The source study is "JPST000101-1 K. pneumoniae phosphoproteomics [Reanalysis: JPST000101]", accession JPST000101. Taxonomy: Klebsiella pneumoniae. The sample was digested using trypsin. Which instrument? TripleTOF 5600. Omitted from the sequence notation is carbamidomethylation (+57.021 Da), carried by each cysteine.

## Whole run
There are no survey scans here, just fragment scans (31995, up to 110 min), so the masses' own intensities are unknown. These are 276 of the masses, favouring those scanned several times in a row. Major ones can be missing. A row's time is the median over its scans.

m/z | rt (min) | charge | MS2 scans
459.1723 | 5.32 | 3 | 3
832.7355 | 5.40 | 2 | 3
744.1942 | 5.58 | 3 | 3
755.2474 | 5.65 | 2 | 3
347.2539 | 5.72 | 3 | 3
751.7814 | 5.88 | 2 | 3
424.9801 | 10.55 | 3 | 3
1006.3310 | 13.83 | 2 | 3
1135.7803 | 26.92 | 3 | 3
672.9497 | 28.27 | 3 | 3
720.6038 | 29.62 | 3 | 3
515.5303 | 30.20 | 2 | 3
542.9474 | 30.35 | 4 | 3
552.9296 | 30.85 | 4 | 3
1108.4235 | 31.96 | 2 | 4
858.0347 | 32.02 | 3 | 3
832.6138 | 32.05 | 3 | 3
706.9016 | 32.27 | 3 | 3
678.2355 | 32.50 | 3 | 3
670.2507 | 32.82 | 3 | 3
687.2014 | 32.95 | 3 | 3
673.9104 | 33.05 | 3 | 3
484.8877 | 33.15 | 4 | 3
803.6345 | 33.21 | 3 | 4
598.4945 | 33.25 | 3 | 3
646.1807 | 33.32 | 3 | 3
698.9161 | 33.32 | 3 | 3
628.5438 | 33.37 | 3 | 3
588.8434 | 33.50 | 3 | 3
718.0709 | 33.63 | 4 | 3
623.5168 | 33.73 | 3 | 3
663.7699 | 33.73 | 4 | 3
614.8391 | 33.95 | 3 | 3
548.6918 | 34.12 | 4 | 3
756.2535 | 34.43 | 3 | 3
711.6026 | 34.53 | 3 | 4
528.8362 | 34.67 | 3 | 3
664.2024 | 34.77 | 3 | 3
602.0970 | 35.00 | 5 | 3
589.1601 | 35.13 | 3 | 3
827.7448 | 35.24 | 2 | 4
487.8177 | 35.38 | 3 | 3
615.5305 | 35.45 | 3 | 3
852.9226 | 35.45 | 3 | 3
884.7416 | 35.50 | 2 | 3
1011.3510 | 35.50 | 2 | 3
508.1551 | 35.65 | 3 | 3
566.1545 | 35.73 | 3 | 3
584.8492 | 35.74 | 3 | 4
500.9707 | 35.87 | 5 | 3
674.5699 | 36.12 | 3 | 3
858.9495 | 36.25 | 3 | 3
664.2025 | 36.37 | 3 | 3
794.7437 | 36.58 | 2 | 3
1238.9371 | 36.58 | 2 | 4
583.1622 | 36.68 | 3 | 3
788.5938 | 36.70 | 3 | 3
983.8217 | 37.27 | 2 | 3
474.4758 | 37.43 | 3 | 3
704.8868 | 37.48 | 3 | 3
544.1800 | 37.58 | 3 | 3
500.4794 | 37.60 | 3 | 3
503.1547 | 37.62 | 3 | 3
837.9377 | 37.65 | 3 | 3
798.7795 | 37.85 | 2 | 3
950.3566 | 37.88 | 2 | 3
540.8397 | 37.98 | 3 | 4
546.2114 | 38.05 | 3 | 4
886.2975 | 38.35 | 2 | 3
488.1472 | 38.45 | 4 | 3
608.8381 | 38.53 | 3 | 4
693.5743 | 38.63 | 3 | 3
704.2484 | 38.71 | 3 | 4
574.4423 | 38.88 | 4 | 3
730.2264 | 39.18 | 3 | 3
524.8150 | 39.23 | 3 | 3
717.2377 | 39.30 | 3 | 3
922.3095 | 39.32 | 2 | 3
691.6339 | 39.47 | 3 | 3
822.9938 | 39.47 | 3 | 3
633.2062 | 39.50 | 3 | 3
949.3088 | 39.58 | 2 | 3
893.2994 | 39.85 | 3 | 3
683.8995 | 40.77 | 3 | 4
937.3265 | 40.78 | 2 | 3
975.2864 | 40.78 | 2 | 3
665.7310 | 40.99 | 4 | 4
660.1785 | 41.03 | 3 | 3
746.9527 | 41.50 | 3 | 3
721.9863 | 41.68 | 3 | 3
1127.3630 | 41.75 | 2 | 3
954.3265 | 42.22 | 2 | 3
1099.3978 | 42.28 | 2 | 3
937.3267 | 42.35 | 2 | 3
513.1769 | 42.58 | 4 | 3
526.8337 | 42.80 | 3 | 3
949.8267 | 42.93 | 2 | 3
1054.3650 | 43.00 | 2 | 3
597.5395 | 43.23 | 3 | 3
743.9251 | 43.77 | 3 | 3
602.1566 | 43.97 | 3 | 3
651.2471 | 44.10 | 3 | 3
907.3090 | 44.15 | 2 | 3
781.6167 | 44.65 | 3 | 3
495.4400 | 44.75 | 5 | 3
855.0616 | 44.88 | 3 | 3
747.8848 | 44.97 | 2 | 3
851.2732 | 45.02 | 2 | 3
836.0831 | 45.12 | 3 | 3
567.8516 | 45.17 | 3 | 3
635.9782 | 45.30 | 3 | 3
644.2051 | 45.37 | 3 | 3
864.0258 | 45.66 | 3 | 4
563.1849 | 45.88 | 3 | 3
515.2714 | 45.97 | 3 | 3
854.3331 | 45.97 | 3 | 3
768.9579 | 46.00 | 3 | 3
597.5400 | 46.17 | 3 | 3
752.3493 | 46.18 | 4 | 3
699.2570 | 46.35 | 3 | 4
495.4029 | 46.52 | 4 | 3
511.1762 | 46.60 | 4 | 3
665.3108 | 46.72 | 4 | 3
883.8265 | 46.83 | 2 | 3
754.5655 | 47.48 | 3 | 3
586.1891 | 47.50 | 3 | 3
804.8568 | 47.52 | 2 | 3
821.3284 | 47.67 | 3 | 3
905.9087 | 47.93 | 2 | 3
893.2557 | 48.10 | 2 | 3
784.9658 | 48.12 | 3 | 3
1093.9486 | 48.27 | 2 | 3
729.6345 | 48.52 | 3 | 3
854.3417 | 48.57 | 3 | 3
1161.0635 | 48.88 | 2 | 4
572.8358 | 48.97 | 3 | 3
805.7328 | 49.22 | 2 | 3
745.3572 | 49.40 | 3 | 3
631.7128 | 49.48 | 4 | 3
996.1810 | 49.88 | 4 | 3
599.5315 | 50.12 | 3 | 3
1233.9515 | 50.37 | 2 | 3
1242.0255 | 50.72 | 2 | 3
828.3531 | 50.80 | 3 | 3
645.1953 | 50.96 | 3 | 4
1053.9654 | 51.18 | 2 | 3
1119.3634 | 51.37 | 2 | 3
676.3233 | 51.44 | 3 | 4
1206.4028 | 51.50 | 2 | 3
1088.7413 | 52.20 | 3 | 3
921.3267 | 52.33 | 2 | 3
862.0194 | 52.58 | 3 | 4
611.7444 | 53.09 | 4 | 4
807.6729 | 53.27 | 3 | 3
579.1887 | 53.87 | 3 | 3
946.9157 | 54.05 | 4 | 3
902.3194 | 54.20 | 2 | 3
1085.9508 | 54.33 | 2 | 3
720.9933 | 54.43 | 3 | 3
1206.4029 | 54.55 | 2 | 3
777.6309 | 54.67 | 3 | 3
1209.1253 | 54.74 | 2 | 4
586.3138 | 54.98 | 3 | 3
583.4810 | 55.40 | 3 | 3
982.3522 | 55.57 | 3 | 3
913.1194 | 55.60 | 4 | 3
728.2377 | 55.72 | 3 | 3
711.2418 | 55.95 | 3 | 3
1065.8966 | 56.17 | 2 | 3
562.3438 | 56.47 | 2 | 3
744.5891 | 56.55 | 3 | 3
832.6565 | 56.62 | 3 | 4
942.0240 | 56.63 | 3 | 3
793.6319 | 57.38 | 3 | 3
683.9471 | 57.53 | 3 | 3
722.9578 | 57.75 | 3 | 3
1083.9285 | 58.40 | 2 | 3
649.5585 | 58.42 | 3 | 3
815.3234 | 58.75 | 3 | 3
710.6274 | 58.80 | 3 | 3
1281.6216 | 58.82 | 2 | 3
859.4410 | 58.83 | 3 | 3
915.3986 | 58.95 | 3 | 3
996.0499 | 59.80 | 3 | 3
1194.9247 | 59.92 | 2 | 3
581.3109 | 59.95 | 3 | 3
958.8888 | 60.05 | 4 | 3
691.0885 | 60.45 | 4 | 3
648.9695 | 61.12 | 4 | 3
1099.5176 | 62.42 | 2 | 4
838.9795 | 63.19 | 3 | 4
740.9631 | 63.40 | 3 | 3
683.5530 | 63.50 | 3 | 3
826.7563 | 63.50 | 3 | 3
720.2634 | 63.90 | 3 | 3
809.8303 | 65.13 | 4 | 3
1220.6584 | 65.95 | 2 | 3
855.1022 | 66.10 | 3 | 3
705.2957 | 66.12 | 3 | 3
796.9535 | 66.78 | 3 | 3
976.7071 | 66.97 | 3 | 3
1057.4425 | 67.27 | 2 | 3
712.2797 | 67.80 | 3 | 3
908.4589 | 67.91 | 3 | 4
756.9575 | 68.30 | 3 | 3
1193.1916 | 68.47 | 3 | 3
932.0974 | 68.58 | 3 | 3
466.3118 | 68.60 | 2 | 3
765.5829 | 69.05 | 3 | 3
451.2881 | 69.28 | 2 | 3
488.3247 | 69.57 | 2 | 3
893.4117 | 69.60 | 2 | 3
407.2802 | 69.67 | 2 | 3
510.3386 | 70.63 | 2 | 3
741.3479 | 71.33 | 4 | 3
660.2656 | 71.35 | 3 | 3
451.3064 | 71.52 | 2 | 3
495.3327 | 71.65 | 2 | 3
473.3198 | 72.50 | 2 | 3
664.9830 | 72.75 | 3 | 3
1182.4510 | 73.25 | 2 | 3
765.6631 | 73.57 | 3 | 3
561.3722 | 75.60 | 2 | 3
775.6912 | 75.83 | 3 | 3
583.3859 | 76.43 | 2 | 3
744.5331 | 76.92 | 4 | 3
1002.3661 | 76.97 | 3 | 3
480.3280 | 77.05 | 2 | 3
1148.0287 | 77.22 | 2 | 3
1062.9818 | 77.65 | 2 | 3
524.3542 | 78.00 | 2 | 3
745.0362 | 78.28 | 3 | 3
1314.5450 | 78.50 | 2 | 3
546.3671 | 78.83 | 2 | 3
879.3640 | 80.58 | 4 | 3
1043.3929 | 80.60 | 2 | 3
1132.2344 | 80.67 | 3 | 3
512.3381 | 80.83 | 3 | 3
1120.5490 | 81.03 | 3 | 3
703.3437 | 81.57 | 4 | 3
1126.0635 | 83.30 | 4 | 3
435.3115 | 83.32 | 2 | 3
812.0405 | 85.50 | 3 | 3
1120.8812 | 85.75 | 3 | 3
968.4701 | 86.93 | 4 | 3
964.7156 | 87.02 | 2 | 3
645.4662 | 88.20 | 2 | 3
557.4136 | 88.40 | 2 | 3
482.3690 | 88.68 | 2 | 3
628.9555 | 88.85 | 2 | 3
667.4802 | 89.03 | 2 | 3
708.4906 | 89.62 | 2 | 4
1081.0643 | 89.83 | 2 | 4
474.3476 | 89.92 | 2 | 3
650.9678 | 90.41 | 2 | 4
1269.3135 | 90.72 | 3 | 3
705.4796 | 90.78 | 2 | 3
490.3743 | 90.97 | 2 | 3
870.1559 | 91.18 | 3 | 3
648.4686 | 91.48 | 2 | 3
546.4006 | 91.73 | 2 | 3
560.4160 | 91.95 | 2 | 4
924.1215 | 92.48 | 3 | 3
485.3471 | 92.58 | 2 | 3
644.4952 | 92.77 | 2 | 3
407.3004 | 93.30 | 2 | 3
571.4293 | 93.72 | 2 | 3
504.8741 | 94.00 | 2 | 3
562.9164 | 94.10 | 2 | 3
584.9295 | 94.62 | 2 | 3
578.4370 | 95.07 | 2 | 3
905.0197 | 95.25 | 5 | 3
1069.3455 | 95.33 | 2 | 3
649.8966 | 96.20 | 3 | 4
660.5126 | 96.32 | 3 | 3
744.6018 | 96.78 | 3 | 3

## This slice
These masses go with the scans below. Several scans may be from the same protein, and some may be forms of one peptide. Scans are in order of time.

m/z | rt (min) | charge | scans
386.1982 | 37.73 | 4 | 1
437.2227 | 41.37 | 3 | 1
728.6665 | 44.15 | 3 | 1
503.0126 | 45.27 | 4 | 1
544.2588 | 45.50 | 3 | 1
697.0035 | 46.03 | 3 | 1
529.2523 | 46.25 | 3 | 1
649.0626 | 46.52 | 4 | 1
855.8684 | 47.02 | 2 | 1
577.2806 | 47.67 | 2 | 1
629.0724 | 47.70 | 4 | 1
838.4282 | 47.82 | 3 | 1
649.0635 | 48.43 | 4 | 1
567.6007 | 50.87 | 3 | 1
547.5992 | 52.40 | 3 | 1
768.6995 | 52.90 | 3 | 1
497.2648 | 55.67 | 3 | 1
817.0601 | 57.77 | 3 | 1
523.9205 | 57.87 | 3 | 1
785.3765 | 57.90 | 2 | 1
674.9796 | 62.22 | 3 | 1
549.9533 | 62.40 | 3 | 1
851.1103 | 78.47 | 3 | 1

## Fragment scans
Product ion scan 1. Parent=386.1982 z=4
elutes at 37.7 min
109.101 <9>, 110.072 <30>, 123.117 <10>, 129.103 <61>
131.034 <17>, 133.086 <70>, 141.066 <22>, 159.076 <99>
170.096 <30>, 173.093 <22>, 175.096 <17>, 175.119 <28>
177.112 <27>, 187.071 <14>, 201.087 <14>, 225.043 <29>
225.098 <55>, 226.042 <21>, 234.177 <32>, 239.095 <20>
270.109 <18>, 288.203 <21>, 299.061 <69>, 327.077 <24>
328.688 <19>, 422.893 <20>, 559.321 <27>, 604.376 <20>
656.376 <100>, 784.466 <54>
ID: DAAESHFKPGDVLR
P(correct): 90%
Peak identities: 110.072 [immonium H]; 159.076 [a2]; 175.119 [y1]; 187.071 [b2]; 270.109 [internal PGD]; 288.203 [y2]; 328.688 [y6++]; 559.321 [y5]; 656.376 [y6]; 784.466 [y7]

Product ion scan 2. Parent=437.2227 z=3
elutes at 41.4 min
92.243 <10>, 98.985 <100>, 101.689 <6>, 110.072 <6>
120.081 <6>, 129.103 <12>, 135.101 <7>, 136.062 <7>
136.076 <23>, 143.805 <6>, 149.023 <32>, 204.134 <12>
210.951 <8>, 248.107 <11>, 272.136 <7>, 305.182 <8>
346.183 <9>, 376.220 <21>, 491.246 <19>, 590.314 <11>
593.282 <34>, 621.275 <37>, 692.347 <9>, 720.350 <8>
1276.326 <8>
ID: RDWYVVDATGK
P(correct): 99%
Peak identities: 129.103 [y1-H2O]; 136.076 [immonium Y]; 204.134 [y2]; 272.136 [b2]; 305.182 [y3]; 376.220 [y4]; 491.246 [y5]; 590.314 [y6]; 593.282 [a4]; 621.275 [b4]; 692.347 [a5]; 720.350 [b5]

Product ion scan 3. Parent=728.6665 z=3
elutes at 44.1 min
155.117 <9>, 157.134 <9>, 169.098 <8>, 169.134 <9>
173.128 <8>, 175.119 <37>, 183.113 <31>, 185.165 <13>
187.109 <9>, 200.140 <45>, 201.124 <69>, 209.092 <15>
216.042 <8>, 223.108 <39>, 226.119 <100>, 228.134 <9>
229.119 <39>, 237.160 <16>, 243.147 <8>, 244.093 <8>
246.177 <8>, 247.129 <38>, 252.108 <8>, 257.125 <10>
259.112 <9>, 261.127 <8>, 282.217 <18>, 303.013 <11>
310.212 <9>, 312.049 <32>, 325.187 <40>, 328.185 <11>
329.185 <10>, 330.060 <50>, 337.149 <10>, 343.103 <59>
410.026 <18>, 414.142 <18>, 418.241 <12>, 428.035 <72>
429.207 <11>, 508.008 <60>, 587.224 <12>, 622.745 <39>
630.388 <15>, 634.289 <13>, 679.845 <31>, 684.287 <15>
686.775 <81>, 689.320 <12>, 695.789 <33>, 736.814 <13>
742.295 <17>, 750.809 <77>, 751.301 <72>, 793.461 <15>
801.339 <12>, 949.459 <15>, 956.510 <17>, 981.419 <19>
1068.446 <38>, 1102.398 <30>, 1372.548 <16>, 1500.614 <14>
ID: VY(+79.97)AGNEHNHAAQQPQVLDI
P(correct): 90%
Peak identities: 216.042 [immonium Y(ph)]; 229.119 [y2-H2O]; 247.129 [y2]; 325.187 [internal PQV]; 328.185 [internal VLD]; 343.103 [b2]; 414.142 [b3]; 587.224 [b10++]; 622.745 [b11++]; 686.775 [b12++]; 742.295 [b13-NH3++]; 750.809 [b13++]; 1102.398 [b9]; 1372.548 [b12]; 1500.614 [b13]

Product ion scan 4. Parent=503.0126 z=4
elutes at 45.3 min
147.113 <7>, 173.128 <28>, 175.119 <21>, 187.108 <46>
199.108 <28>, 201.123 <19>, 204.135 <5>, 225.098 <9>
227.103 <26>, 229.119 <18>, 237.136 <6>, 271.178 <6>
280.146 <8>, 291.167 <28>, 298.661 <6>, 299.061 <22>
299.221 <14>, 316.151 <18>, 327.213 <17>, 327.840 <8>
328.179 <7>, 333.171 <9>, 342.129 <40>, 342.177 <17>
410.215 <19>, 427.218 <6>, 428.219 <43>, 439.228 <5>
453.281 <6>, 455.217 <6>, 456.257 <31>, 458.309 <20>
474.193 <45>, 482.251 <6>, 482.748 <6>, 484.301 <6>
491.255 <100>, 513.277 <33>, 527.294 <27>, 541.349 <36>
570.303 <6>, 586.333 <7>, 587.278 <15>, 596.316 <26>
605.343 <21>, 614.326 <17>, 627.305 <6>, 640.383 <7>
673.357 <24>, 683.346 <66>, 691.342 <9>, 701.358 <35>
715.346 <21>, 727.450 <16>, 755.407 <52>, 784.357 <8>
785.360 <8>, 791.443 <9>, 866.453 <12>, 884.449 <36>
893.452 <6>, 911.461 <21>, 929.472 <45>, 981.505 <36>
ID: RGIEGTSLDVPEDIVHSGK
P(correct): 99%
Peak identities: 147.113 [y1]; 173.128 [internal SL-CO]; 187.108 [y2-NH3]; 199.108 [internal PE-CO]; 201.123 [internal SL]; 204.135 [y2]; 225.098 [internal HS]; 227.103 [internal PE]; 229.119 [internal LD]; 237.136 [internal VH]; 291.167 [y3]; 298.661 [b6-H2O++]; 299.221 [a3]; 316.151 [internal SLD]; 327.213 [b3]; 327.840 [y9+++]; 342.129 [internal PED]; 342.177 [b7-H2O++]; 410.215 [y4-H2O]; 439.228 [b4-NH3]; 455.217 [internal PEDI]; 456.257 [b4]; 482.251 [y9-H2O++]; 482.748 [y9-H2O++ iso1]; 491.255 [y9++]; 513.277 [b5]; 527.294 [y5]; 586.333 [a6]; 596.316 [b6-H2O]; 614.326 [b6]; 640.383 [y6]; 683.346 [b7-H2O]; 691.342 [internal PEDIVH]; 701.358 [b7]; 755.407 [y7]; 884.449 [y8]; 911.461 [b9-H2O]; 929.472 [b9]; 981.505 [y9]

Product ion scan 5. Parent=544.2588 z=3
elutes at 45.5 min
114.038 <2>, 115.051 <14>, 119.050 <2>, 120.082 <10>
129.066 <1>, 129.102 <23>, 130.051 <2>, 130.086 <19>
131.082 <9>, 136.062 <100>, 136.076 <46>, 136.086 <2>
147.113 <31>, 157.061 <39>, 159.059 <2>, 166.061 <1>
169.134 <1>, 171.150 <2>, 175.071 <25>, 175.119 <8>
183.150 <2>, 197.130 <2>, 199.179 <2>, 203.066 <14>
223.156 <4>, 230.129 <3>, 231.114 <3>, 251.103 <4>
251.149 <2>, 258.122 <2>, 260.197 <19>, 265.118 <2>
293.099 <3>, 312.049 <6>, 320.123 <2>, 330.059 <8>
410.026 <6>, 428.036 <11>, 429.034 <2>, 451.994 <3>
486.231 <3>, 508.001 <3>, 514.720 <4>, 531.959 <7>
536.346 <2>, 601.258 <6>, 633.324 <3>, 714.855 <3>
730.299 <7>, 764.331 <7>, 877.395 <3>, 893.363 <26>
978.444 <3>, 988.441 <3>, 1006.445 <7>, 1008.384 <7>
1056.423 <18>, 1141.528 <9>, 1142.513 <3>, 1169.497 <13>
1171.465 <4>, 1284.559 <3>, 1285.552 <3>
ID: SDYEDRVDDYIIK
P(correct): 90%
Peak identities: 129.102 [y1-H2O]; 130.086 [y1-NH3]; 136.076 [immonium Y]; 147.113 [y1]; 175.071 [a2]; 203.066 [b2]; 260.197 [y2]; 486.231 [internal DRVD]; 536.346 [y4]; 633.324 [y10++]; 714.855 [y11++]

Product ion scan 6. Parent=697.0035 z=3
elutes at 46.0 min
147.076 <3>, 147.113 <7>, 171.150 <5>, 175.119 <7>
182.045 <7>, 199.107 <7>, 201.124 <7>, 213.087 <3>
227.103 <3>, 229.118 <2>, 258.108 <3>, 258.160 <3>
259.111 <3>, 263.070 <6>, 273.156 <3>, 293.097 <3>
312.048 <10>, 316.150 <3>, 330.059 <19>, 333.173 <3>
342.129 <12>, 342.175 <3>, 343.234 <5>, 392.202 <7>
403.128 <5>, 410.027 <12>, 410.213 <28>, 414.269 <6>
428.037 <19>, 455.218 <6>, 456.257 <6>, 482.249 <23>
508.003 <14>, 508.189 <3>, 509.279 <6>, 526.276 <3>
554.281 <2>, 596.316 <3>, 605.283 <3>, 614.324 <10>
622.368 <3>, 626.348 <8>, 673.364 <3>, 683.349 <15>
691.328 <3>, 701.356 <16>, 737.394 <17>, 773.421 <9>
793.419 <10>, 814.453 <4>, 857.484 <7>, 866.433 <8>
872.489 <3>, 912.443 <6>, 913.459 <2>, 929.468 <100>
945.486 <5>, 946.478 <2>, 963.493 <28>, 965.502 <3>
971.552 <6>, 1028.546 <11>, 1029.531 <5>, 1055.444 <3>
Compared with scan 4, this peptide measures about 79.97 Da heavier. The peaks in common include that scan's b4, b6, b7, b9 and y1.
ID: RGIEGTSLDVPEDIVHS(+79.97)GK
P(correct): 99%
Peak identities: 147.113 [y1]; 199.107 [internal PE-CO]; 201.124 [internal SL]; 227.103 [internal PE]; 229.118 [internal LD]; 273.156 [y3-H3PO4]; 316.150 [internal SLD]; 342.129 [internal PED]; 342.175 [b7-H2O++]; 410.213 [y4-H3PO4]; 456.257 [b4]; 482.249 [y9-H3PO4++]; 508.189 [y4]; 509.279 [y5-H3PO4]; 554.281 [internal PEDIV]; 596.316 [b6-H2O]; 614.324 [b6]; 622.368 [y6-H3PO4]; 673.364 [a7]; 683.349 [b7-H2O]; 691.328 [p-NH3+++]; 701.356 [b7]; 737.394 [y7-H3PO4]; 814.453 [b8]; 866.433 [y8-H3PO4]; 912.443 [b9-NH3]; 929.468 [b9]; 963.493 [y9-H3PO4]; 1028.546 [b10]

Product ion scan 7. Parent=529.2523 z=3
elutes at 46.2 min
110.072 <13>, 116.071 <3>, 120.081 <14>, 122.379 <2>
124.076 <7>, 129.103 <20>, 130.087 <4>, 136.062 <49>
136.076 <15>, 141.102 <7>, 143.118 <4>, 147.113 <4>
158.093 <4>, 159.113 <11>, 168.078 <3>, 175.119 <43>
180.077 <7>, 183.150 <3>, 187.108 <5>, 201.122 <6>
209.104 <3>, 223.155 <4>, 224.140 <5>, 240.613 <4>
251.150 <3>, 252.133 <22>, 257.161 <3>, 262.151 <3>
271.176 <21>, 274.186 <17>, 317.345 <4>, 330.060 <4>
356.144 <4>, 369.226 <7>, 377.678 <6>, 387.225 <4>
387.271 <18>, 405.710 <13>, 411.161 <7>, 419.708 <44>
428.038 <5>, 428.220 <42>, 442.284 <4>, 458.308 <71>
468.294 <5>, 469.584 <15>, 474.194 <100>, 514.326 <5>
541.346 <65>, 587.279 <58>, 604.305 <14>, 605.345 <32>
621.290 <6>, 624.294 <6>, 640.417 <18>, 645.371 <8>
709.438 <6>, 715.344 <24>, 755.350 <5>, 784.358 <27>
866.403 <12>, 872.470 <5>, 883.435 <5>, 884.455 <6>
ID: SRDDLQS(+79.97)VM(+15.99)ALVR
P(correct): 99%
Peak identities: 158.093 [y1-NH3]; 175.119 [y1]; 257.161 [y2-NH3]; 274.186 [y2]; 387.225 [y7-H3PO4++]; 387.271 [y3]; 458.308 [y4]; 474.194 [b4]; 541.346 [y5-CH4SO]; 587.279 [b5]; 605.345 [y5]; 640.417 [y6-CH4SO]; 715.344 [b6]; 784.358 [b7-H3PO4]; 883.435 [b8-H3PO4]

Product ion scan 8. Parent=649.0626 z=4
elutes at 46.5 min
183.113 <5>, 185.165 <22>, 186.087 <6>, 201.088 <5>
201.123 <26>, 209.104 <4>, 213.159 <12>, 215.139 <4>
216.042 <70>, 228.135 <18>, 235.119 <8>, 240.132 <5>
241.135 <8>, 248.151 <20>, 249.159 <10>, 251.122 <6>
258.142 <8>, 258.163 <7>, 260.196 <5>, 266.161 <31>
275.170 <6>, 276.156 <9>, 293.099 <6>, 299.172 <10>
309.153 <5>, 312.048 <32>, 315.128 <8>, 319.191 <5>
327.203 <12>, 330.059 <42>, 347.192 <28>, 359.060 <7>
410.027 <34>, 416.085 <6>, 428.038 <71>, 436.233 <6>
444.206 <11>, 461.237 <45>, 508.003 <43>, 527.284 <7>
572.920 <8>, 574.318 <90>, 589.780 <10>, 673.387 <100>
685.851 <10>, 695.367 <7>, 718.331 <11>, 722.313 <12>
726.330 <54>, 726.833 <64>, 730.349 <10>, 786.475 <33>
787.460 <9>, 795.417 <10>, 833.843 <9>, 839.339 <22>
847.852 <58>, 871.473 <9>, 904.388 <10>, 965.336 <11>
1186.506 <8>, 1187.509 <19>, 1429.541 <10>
ID: HKAEYTPHVDTGDY(+79.97)IIVLNAEK
P(correct): 98%
Peak identities: 185.165 [internal IV-CO]; 186.087 [internal NA]; 201.088 [internal AE]; 213.159 [internal IV]; 216.042 [immonium Y(ph)]; 228.135 [internal LN]; 235.119 [internal PH]; 248.151 [b2-H2O]; 258.142 [y2-H2O]; 266.161 [b2]; 276.156 [y2]; 299.172 [internal LNA]; 315.128 [internal NAE]; 319.191 [b3-H2O]; 327.203 [internal VLN]; 347.192 [y3]; 416.085 [internal GDY(+79.97)]; 444.206 [y4-NH3]; 461.237 [y4]; 574.318 [y5]; 589.780 [b10++]; 673.387 [y6]; 726.330 [b13++]; 726.833 [b13++ iso1]; 730.349 [b6]; 786.475 [y7]; 839.339 [b14-NH3++]; 847.852 [b14++]; 904.388 [b15++]

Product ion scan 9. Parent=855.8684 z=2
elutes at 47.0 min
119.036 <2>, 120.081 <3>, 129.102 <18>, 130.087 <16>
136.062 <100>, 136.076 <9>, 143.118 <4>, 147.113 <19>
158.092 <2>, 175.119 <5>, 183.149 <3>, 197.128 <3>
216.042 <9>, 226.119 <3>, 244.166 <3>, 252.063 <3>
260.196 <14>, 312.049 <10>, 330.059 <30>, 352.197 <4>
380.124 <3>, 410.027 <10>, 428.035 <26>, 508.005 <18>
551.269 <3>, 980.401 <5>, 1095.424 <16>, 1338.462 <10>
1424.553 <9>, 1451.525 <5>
ID: SDYEDRVDDY(+79.97)IIK
P(correct): 99%
Peak identities: 129.102 [y1-H2O]; 130.087 [y1-NH3]; 136.076 [immonium Y]; 147.113 [y1]; 216.042 [immonium Y(ph)]; 260.196 [y2]; 551.269 [y8++]; 980.401 [b8]; 1095.424 [b9]; 1338.462 [b10]; 1451.525 [b11]

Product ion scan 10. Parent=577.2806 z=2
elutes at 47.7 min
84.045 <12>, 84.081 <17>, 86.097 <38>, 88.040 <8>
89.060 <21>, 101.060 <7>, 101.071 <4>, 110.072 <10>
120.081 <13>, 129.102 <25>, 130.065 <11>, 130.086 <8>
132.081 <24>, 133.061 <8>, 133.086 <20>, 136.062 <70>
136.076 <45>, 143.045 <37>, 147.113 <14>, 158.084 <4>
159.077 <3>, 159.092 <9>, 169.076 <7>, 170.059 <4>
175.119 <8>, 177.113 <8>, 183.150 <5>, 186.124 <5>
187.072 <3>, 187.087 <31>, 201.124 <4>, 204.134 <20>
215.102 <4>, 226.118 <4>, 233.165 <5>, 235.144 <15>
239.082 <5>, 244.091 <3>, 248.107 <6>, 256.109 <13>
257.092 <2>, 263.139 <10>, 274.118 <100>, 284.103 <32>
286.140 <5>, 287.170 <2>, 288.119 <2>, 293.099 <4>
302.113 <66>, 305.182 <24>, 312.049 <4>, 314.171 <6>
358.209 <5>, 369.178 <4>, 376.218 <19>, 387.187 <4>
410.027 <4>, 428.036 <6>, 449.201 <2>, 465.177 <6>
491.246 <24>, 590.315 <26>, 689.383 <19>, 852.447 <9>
Against scan 2, this peptide measures about 156.10 Da lighter. The peaks in common include that scan's y2, y3, y4, y5 and y6. Shifted by that mass: that scan's b4 to 465.177 (b3 here).
ID: DWYVVDATGK
P(correct): 99%
Peak identities: 84.081 [immonium K-NH3]; 88.040 [a1]; 129.102 [y1-H2O]; 130.086 [y1-NH3]; 136.076 [immonium Y]; 147.113 [y1]; 159.077 [internal TG]; 159.092 [immonium W]; 186.124 [y2-H2O]; 187.072 [internal DA]; 204.134 [y2]; 215.102 [internal VD]; 235.144 [internal YV-CO]; 263.139 [internal YV]; 274.118 [a2]; 284.103 [b2-H2O]; 286.140 [internal VDA]; 287.170 [y3-H2O]; 288.119 [internal DAT]; 302.113 [b2]; 305.182 [y3]; 314.171 [internal VVD]; 358.209 [y4-H2O]; 376.218 [y4]; 387.187 [internal VDAT]; 465.177 [b3]; 491.246 [y5]; 590.315 [y6]; 689.383 [y7]; 852.447 [y8]

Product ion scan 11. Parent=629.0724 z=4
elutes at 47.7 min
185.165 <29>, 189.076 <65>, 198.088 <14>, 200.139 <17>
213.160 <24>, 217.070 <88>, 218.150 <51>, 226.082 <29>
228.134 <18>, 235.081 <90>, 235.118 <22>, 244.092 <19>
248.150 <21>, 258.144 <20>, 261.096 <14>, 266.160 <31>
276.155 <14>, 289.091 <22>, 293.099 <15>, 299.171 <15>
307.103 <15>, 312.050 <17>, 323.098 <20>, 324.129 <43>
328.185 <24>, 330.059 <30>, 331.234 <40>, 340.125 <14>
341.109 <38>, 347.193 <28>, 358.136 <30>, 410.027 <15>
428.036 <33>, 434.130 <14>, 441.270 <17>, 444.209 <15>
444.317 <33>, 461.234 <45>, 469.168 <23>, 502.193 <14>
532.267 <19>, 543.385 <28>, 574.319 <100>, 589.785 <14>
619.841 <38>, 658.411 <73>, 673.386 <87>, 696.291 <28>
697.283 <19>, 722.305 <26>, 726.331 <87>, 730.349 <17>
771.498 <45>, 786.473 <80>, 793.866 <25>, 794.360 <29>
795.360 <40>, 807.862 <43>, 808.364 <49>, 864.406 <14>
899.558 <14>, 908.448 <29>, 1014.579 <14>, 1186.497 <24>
Compared with scan 8, this peptide measures about 79.96 Da lighter. Shared peaks include scan 8's b10++, b13++, y2, y3, y4, y5, y6 and y7. Shifted by that mass, divided by the ion's charge: that scan's b14++ to 807.862, b15++ to 864.406.
ID: HKAEYTPHVDTGDYIIVLNAEK
P(correct): 99%
Peak identities: 248.150 [b2-H2O]; 258.144 [y2-H2O]; 266.160 [b2]; 276.155 [y2]; 299.171 [internal LNA]; 347.193 [y3]; 444.209 [y4-NH3]; 461.234 [y4]; 532.267 [b9++]; 574.319 [y5]; 589.785 [b10++]; 673.386 [y6]; 726.331 [b13++]; 730.349 [b6]; 786.473 [y7]; 807.862 [b14++]; 808.364 [b14++ iso1]; 864.406 [b15++]; 899.558 [y8]

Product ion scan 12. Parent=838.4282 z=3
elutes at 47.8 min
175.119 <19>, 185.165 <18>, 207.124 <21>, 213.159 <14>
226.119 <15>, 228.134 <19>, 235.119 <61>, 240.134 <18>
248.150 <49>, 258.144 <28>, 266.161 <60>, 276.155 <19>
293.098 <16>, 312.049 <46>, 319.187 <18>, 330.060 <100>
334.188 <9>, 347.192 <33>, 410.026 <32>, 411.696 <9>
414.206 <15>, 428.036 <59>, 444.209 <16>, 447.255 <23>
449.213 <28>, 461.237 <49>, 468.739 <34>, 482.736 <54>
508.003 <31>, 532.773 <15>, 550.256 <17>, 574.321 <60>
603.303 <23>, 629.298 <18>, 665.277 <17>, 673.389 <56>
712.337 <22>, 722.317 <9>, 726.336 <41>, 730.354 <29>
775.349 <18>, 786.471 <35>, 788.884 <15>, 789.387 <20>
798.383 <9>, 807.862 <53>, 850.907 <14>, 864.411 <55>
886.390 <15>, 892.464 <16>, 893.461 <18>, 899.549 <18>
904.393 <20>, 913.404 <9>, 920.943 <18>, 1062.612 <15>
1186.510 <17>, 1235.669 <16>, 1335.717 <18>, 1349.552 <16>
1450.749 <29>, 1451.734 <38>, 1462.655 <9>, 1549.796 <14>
The same neutral mass as scan 11, in a different charge state and at about the same time. Shared peaks include that scan's b15++, y2, y3, y4, y5, y6, y7 and y8.
ID: HKAEYTPHVDTGDYIIVLNAEK
P(correct): 99%
Peak identities: 185.165 [internal IV-CO]; 207.124 [internal PH-CO]; 213.159 [internal IV]; 228.134 [internal LN]; 235.119 [internal PH]; 248.150 [b2-H2O]; 258.144 [y2-H2O]; 266.161 [b2]; 276.155 [y2]; 319.187 [b3-H2O]; 334.188 [internal PHV]; 347.192 [y3]; 414.206 [b7++]; 444.209 [y4-NH3]; 449.213 [b4-NH3]; 461.237 [y4]; 482.736 [b8++]; 574.321 [y5]; 629.298 [b5]; 673.389 [y6]; 712.337 [b6-H2O]; 726.336 [b13++]; 730.354 [b6]; 786.471 [y7]; 807.862 [b14++]; 864.411 [b15++]; 892.464 [y16++]; 899.549 [y8]; 920.943 [b16++]; 1062.612 [y9]; 1335.717 [y12]; 1450.749 [y13]; 1549.796 [y14]

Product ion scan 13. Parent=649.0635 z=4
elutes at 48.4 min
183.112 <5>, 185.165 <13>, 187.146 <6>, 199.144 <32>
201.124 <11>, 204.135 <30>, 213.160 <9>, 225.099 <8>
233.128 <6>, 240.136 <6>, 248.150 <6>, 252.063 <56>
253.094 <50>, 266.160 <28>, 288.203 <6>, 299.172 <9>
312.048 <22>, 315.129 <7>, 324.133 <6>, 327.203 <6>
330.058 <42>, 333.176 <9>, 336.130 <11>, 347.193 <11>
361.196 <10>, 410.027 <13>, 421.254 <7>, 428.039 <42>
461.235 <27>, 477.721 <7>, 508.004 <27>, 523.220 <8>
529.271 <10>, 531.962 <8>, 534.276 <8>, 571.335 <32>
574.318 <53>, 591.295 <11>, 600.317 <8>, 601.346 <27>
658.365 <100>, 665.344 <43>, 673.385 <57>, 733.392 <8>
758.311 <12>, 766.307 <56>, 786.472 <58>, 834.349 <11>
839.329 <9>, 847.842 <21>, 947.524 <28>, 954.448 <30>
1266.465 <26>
Same precursor as scan 8, but 2 min later. A modification may sit on another residue here, which would move the fragments between the two sites. Recurring here: scan 8's b2, b14++, y3, y4, y5, y6 and y7.
ID: HKAEY(+79.97)TPHVDTGDYIIVLNAEK
P(correct): 75%
Could also be: HKAEYT(+79.97)PHVDTGDYIIVLNAEK - 5%
Peak identities for the first candidate: 248.150 [b2-H2O]; 266.160 [b2]; 299.172 [internal LNA]; 315.129 [internal NAE]; 327.203 [internal VLN]; 347.193 [y3]; 461.235 [y4]; 574.318 [y5]; 673.385 [y6]; 766.307 [b13++]; 786.472 [y7]; 839.329 [b14-NH3++]; 847.842 [b14++]

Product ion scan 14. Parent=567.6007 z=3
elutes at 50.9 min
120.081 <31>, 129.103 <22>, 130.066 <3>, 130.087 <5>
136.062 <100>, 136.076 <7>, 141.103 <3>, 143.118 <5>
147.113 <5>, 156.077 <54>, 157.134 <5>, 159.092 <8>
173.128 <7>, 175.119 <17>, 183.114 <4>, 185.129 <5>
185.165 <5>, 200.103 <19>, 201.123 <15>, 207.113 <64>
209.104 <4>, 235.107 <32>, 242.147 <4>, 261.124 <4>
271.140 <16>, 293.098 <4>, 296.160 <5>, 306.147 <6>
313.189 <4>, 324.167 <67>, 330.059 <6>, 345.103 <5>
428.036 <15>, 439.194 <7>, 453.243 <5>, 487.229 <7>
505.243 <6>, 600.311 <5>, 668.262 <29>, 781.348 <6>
ID: SFAQALQSSINDDPAH
P(correct): 99%
Peak identities: 120.081 [immonium F]; 156.077 [y1]; 157.134 [internal AL-CO]; 173.128 [internal SI-CO]; 183.114 [internal SI-H2O]; 185.129 [internal AL]; 200.103 [internal AQ]; 201.123 [internal SI]; 207.113 [a2]; 209.104 [y2-H2O]; 235.107 [b2]; 271.140 [internal AQA]; 306.147 [b3]; 313.189 [internal QAL]; 324.167 [y3]; 345.103 [internal NDD]; 439.194 [y4]; 487.229 [b5-H2O]; 505.243 [b5]; 600.311 [b6-H2O]; 668.262 [y6]; 781.348 [y7]

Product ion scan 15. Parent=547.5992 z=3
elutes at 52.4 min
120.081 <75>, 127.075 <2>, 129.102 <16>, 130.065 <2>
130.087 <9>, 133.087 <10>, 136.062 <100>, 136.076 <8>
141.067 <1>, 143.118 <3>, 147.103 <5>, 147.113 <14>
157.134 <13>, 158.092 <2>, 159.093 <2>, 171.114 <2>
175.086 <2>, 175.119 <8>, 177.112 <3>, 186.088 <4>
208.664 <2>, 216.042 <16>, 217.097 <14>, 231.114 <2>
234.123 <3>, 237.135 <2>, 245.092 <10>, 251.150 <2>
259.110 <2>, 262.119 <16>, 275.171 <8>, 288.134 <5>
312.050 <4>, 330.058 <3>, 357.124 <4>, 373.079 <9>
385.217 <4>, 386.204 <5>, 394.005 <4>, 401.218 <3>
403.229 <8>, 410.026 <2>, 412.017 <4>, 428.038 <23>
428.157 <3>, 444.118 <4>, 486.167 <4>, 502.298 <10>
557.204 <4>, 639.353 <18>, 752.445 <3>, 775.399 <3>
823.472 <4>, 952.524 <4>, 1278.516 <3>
ID: FNALY(+79.97)EAIHVQGAK
P(correct): 99%
Peak identities: 120.081 [immonium F]; 129.102 [y1-H2O]; 130.087 [y1-NH3]; 136.076 [immonium Y]; 147.113 [y1]; 216.042 [immonium Y(ph)]; 234.123 [a2]; 245.092 [b2-NH3]; 262.119 [b2]; 275.171 [y3]; 385.217 [y4-H2O]; 386.204 [y4-NH3]; 403.229 [y4]; 428.157 [internal ALY(+79.97)]; 444.118 [internal Y(+79.97)EA]; 486.167 [internal LY(+79.97)E]; 502.298 [y5]; 557.204 [internal ALY(+79.97)E]; 639.353 [y6]; 752.445 [y7]; 823.472 [y8]; 952.524 [y9]

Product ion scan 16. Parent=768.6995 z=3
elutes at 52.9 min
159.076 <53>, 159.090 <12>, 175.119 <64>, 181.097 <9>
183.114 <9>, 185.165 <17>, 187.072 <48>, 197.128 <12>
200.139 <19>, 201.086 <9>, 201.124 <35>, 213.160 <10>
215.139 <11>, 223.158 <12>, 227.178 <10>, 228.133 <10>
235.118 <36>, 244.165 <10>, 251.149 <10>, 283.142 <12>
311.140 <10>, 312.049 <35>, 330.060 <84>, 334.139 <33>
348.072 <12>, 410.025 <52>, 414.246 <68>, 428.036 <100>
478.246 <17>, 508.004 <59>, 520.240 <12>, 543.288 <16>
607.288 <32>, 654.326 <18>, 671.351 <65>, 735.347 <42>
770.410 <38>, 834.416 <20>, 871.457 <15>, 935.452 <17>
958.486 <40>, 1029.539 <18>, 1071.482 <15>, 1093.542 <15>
ID: GEFYTQDGTLVASTVQEGVM(+15.99)R
P(correct): 90%
Peak identities: 159.076 [a2]; 175.119 [y1]; 187.072 [b2]; 334.139 [b3]; 414.246 [y4-CH4SO]; 478.246 [y4]; 543.288 [y5-CH4SO]; 607.288 [y5]; 671.351 [y6-CH4SO]; 735.347 [y6]; 834.416 [y7]; 1029.539 [y10-CH4SO]; 1093.542 [y10]

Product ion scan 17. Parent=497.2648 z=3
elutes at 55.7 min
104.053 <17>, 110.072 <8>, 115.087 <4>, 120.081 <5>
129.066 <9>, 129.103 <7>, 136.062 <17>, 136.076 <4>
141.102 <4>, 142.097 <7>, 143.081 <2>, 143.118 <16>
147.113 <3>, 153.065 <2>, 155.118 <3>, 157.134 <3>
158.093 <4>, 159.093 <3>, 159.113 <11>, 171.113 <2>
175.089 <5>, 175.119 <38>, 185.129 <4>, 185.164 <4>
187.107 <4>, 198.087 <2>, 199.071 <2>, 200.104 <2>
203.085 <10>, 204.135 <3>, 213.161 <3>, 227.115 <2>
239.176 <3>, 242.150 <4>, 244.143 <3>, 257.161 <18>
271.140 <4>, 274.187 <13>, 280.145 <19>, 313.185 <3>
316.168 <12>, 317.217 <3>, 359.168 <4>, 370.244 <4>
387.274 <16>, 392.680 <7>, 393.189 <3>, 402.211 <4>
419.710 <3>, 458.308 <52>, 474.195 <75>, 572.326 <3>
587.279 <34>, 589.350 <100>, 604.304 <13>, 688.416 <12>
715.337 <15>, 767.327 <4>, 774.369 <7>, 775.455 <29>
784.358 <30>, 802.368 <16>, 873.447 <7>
Relative to scan 7, this peptide measures about 95.96 Da lighter. Recurring here: scan 7's b4, b5, b6, y1, y2, y3 and y4.
ID: SRDDLQSVMALVR
P(correct): 99%
Peak identities: 104.053 [immonium M]; 157.134 [internal AL-CO]; 158.093 [y1-NH3]; 159.113 [internal SV-CO]; 175.089 [internal MA-CO]; 175.119 [y1]; 185.129 [internal AL]; 185.164 [internal LV-CO]; 187.107 [internal SV]; 203.085 [internal MA]; 213.161 [internal LV]; 227.115 [b2-NH3]; 242.150 [internal LQ]; 244.143 [b2]; 257.161 [y2-NH3]; 274.187 [y2]; 316.168 [internal MAL]; 359.168 [b3]; 370.244 [y3-NH3]; 387.274 [y3]; 392.680 [b7-H2O++]; 458.308 [y4]; 474.195 [b4]; 572.326 [y5-NH3]; 587.279 [b5]; 589.350 [y5]; 688.416 [y6]; 715.337 [b6]; 775.455 [y7]; 784.358 [b7-H2O]; 802.368 [b7]

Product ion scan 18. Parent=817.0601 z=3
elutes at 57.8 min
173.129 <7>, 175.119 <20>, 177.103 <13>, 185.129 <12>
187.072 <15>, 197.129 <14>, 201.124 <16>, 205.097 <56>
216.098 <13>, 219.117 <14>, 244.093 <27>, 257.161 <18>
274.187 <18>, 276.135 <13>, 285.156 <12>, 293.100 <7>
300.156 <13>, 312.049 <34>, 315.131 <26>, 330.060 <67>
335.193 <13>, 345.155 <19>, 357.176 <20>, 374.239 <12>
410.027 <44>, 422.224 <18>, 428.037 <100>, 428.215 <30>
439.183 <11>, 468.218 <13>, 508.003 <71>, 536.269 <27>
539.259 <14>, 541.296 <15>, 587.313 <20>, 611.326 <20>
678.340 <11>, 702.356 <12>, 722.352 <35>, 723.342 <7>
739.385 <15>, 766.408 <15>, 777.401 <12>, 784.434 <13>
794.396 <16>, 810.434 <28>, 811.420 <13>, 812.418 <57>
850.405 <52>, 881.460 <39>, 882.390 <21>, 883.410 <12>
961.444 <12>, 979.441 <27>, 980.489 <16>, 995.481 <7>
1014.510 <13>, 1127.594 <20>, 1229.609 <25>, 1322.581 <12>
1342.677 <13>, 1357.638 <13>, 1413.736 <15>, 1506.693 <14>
ID: FGASISGSHVAIDDIEGAWNSSTK
P(correct): 99%
Peak identities: 177.103 [a2]; 205.097 [b2]; 216.098 [internal GAS]; 276.135 [b3]; 335.193 [y3]; 345.155 [b4-H2O]; 422.224 [y4]; 536.269 [y5]; 722.352 [y6]; 794.396 [y15-H2O++]; 850.405 [y8]; 961.444 [y9-H2O]; 979.441 [y9]; 1014.510 [b11]; 1127.594 [b12]; 1322.581 [y12]; 1357.638 [b14]; 1506.693 [y14]
Another precursor seems to contribute: IADQLIVGGGIANTFVAAQGHNVGK (3+, m/z 817.44): 185.129 [b2]; 300.156 [b3]; 428.215 [b4]; 541.296 [b5]; 611.326 [y6]; 739.385 [y7]; 881.460 [y9]

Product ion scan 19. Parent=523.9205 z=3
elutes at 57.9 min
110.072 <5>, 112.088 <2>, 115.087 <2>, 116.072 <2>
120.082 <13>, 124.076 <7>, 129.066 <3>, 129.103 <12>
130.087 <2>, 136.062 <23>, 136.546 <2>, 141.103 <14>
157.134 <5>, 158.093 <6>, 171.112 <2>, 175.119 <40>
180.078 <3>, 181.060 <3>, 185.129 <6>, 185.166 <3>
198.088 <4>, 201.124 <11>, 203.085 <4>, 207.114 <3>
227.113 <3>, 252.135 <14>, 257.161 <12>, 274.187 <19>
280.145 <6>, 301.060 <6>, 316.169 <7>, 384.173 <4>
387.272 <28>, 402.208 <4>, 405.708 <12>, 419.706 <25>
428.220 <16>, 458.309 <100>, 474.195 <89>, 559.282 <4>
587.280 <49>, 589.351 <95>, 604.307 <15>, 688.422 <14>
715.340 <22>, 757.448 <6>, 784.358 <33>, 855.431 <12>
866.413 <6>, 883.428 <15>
Against scan 7, this peptide measures about 16.00 Da lighter. The peaks in common include scan 7's b4, b5, b6, y1, y2, y3 and y4. Shifted by that mass: that scan's y5 to 589.351.
ID: SRDDLQS(+79.97)VMALVR
P(correct): 99%
Peak identities: 112.088 [immonium R-NH3]; 157.134 [internal AL-CO]; 158.093 [y1-NH3]; 175.119 [y1]; 185.129 [internal AL]; 203.085 [internal MA]; 227.113 [b2-NH3]; 257.161 [y2-NH3]; 274.187 [y2]; 316.169 [internal MAL]; 387.272 [y3]; 458.309 [y4]; 474.195 [b4]; 559.282 [a5]; 587.280 [b5]; 589.351 [y5]; 688.422 [y6]; 715.340 [b6]; 757.448 [y7-H3PO4]; 784.358 [b7-H3PO4]; 883.428 [b8-H3PO4]

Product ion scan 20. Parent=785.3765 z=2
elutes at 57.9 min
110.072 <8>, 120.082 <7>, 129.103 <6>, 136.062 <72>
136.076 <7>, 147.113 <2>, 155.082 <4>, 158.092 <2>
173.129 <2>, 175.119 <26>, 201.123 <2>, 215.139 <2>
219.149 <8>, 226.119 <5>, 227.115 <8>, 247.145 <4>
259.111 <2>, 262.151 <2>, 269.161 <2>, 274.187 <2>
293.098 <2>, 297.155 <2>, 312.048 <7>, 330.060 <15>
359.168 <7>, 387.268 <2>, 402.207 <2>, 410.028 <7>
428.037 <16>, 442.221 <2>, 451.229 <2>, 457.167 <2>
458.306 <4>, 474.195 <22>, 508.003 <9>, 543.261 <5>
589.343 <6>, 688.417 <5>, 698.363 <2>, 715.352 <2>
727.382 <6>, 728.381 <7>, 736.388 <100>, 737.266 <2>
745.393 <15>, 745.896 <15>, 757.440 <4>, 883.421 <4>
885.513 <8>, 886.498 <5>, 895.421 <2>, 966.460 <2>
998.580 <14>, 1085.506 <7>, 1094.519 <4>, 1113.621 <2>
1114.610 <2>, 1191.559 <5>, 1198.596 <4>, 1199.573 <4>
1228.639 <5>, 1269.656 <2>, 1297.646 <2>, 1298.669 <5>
The same neutral mass as scan 19, at another charge and at about the same time. Shared peaks include scan 19's b4, y1, y2, y3, y4, y5 and y6.
ID: SRDDLQS(+79.97)VMALVR
P(correct): 99%
Peak identities: 158.092 [y1-NH3]; 175.119 [y1]; 227.115 [b2-NH3]; 274.187 [y2]; 359.168 [b3]; 387.268 [y3]; 442.221 [b8-H3PO4++]; 457.167 [b4-NH3]; 458.306 [y4]; 474.195 [b4]; 543.261 [b10-H3PO4++]; 589.343 [y5]; 688.417 [y6]; 736.388 [p-H3PO4++]; 757.440 [y7-H3PO4]; 883.421 [b8-H3PO4]; 966.460 [y8-NH3]; 998.580 [y9-H3PO4]; 1085.506 [b10-H3PO4]; 1113.621 [y10-H3PO4]; 1198.596 [b11-H3PO4]; 1228.639 [y11-H3PO4]; 1297.646 [b12-H3PO4]

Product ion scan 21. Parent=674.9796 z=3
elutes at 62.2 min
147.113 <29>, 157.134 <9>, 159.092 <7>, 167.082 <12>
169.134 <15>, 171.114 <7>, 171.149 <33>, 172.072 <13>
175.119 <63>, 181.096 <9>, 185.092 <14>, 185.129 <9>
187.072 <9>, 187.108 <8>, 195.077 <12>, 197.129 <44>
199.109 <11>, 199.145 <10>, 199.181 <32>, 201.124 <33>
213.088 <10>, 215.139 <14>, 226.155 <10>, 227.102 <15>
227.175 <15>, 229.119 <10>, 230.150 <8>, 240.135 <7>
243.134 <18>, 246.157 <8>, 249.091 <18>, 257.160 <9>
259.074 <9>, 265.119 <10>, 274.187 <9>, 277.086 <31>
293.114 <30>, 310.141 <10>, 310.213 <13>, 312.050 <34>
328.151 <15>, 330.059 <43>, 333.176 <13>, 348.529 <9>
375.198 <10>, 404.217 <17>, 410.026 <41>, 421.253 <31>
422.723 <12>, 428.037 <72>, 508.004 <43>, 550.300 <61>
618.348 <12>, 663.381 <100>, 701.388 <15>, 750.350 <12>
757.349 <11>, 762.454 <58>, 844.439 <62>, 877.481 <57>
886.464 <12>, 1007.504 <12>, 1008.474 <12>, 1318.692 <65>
ID: M(+15.99)ETTKPS(+79.97)FQDVLEFVR
P(correct): 80%
Could also be: M(+15.99)ETT(+79.97)KPSFQDVLEFVR - 10%; M(+15.99)ET(+79.97)TKPSFQDVLEFVR - 10%
Peak identities for the first candidate: 175.119 [y1]; 213.088 [b2-CH4SO]; 249.091 [a2]; 257.160 [y2-NH3]; 259.074 [b2-H2O]; 274.187 [y2]; 277.086 [b2]; 421.253 [y3]; 550.300 [y4]; 663.381 [y5]; 762.454 [y6]; 877.481 [y7]; 1318.692 [y11-H3PO4]
Another precursor seems to contribute: YEVPVIIEAYPETLAGEK (3+, m/z 674.36): 147.113 [y1]; 293.114 [b2]; 333.176 [y3]; 404.217 [y4]; 618.348 [y6]; 701.388 [b6]; 844.439 [y8]; 1007.504 [y9]

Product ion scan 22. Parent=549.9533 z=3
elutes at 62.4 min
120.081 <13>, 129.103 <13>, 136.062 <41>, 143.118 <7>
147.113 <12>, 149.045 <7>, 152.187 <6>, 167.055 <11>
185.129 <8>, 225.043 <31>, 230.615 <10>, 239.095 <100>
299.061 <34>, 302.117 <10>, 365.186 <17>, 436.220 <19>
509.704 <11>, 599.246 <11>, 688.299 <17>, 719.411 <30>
ID: PGM(+15.99)SVEAIQGIIASMK
P(correct): 85%
Peak identities: 129.103 [y1-H2O]; 147.113 [y1]; 302.117 [b3]; 365.186 [y3]; 436.220 [y4]; 599.246 [b6-H2O]; 688.299 [b7]; 719.411 [y7]

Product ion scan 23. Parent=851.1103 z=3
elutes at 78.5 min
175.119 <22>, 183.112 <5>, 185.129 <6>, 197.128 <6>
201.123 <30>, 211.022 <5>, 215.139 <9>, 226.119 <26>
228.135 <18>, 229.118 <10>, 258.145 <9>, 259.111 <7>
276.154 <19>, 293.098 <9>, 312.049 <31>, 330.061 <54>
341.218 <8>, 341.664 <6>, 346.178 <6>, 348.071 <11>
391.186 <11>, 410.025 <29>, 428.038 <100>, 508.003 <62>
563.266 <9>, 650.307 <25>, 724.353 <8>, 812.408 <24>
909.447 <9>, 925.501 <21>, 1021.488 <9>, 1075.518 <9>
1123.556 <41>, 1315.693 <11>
ID: LGVENDIALLNYLSSVSLSATDKE
P(correct): 90%
Peak identities: 258.145 [y2-H2O]; 276.154 [y2]; 341.218 [internal LLN]; 391.186 [y3]; 563.266 [y5]; 650.307 [y6]; 724.353 [b7-NH3]; 812.408 [b8]; 925.501 [b9]; 1123.556 [y11]; 1315.693 [b12]

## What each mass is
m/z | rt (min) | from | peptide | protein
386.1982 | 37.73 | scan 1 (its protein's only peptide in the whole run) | DAAESHFKPGDVLR | KPN78578_32640 (rests on one peptide)
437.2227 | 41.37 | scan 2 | RDWYVVDATGK | rplM
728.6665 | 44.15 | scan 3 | VY(+79.97)AGNEHNHAAQQPQVLDI | rplM
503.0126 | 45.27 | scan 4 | RGIEGTSLDVPEDIVHSGK | KPN78578_03700
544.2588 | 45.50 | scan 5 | SDYEDRVDDYIIK | tmaR
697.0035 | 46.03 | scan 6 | RGIEGTSLDVPEDIVHS(+79.97)GK | KPN78578_03700
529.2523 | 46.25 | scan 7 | SRDDLQS(+79.97)VM(+15.99)ALVR | KPN78578_03700
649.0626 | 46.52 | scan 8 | HKAEYTPHVDTGDY(+79.97)IIVLNAEK | rplM
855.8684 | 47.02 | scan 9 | SDYEDRVDDY(+79.97)IIK | tmaR
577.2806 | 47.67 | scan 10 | DWYVVDATGK | rplM
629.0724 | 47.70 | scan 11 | HKAEYTPHVDTGDYIIVLNAEK | rplM
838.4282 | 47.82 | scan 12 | HKAEYTPHVDTGDYIIVLNAEK | rplM
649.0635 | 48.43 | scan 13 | HKAEY(+79.97)TPHVDTGDYIIVLNAEK (site uncertain) | rplM
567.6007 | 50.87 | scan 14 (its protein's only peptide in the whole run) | SFAQALQSSINDDPAH | KPN78578_25810 (rests on one peptide)
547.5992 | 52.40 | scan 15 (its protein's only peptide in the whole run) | FNALY(+79.97)EAIHVQGAK | Glycosyl transferase (A0A377TJH6) (rests on one peptide)
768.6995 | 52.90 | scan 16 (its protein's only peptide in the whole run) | GEFYTQDGTLVASTVQEGVM(+15.99)R | Acyl-CoA thioesterase 2 (A0AB73VYY8) (rests on one peptide)
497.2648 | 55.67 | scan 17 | SRDDLQSVMALVR | KPN78578_03700
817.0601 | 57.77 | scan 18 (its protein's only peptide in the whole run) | FGASISGSHVAIDDIEGAWNSSTK | glnA (rests on one peptide)
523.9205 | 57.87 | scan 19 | SRDDLQS(+79.97)VMALVR | KPN78578_03700
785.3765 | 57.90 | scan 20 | SRDDLQS(+79.97)VMALVR | KPN78578_03700
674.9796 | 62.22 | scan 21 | M(+15.99)ETTKPS(+79.97)FQDVLEFVR (site uncertain) | tmaR
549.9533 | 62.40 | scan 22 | PGM(+15.99)SVEAIQGIIASMK | tmaR
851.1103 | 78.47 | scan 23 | LGVENDIALLNYLSSVSLSATDKE | rcsB

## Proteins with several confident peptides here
- Scans 2, 3, 8, 10, 11, 12 and 13: 4 peptides of Large ribosomal subunit protein uL13 (rplM, A6TEN9). These scans cover residues 13-23, 40-61 and 124-142 of its 142 residues.
- Scans 4, 6, 7, 17, 19 and 20: 2 peptides of Nucleotide-binding protein KPN78578_03700 (KPN78578_03700, A6T5G0). These scans cover residues 72-90 and 136-148 of its 163 residues.
- Scans 5, 9, 21 and 22: 3 peptides of Pole-localizer protein TmaR (tmaR, A6TBB2). These scans cover residues 1-16 and 54-82 of its 107 residues.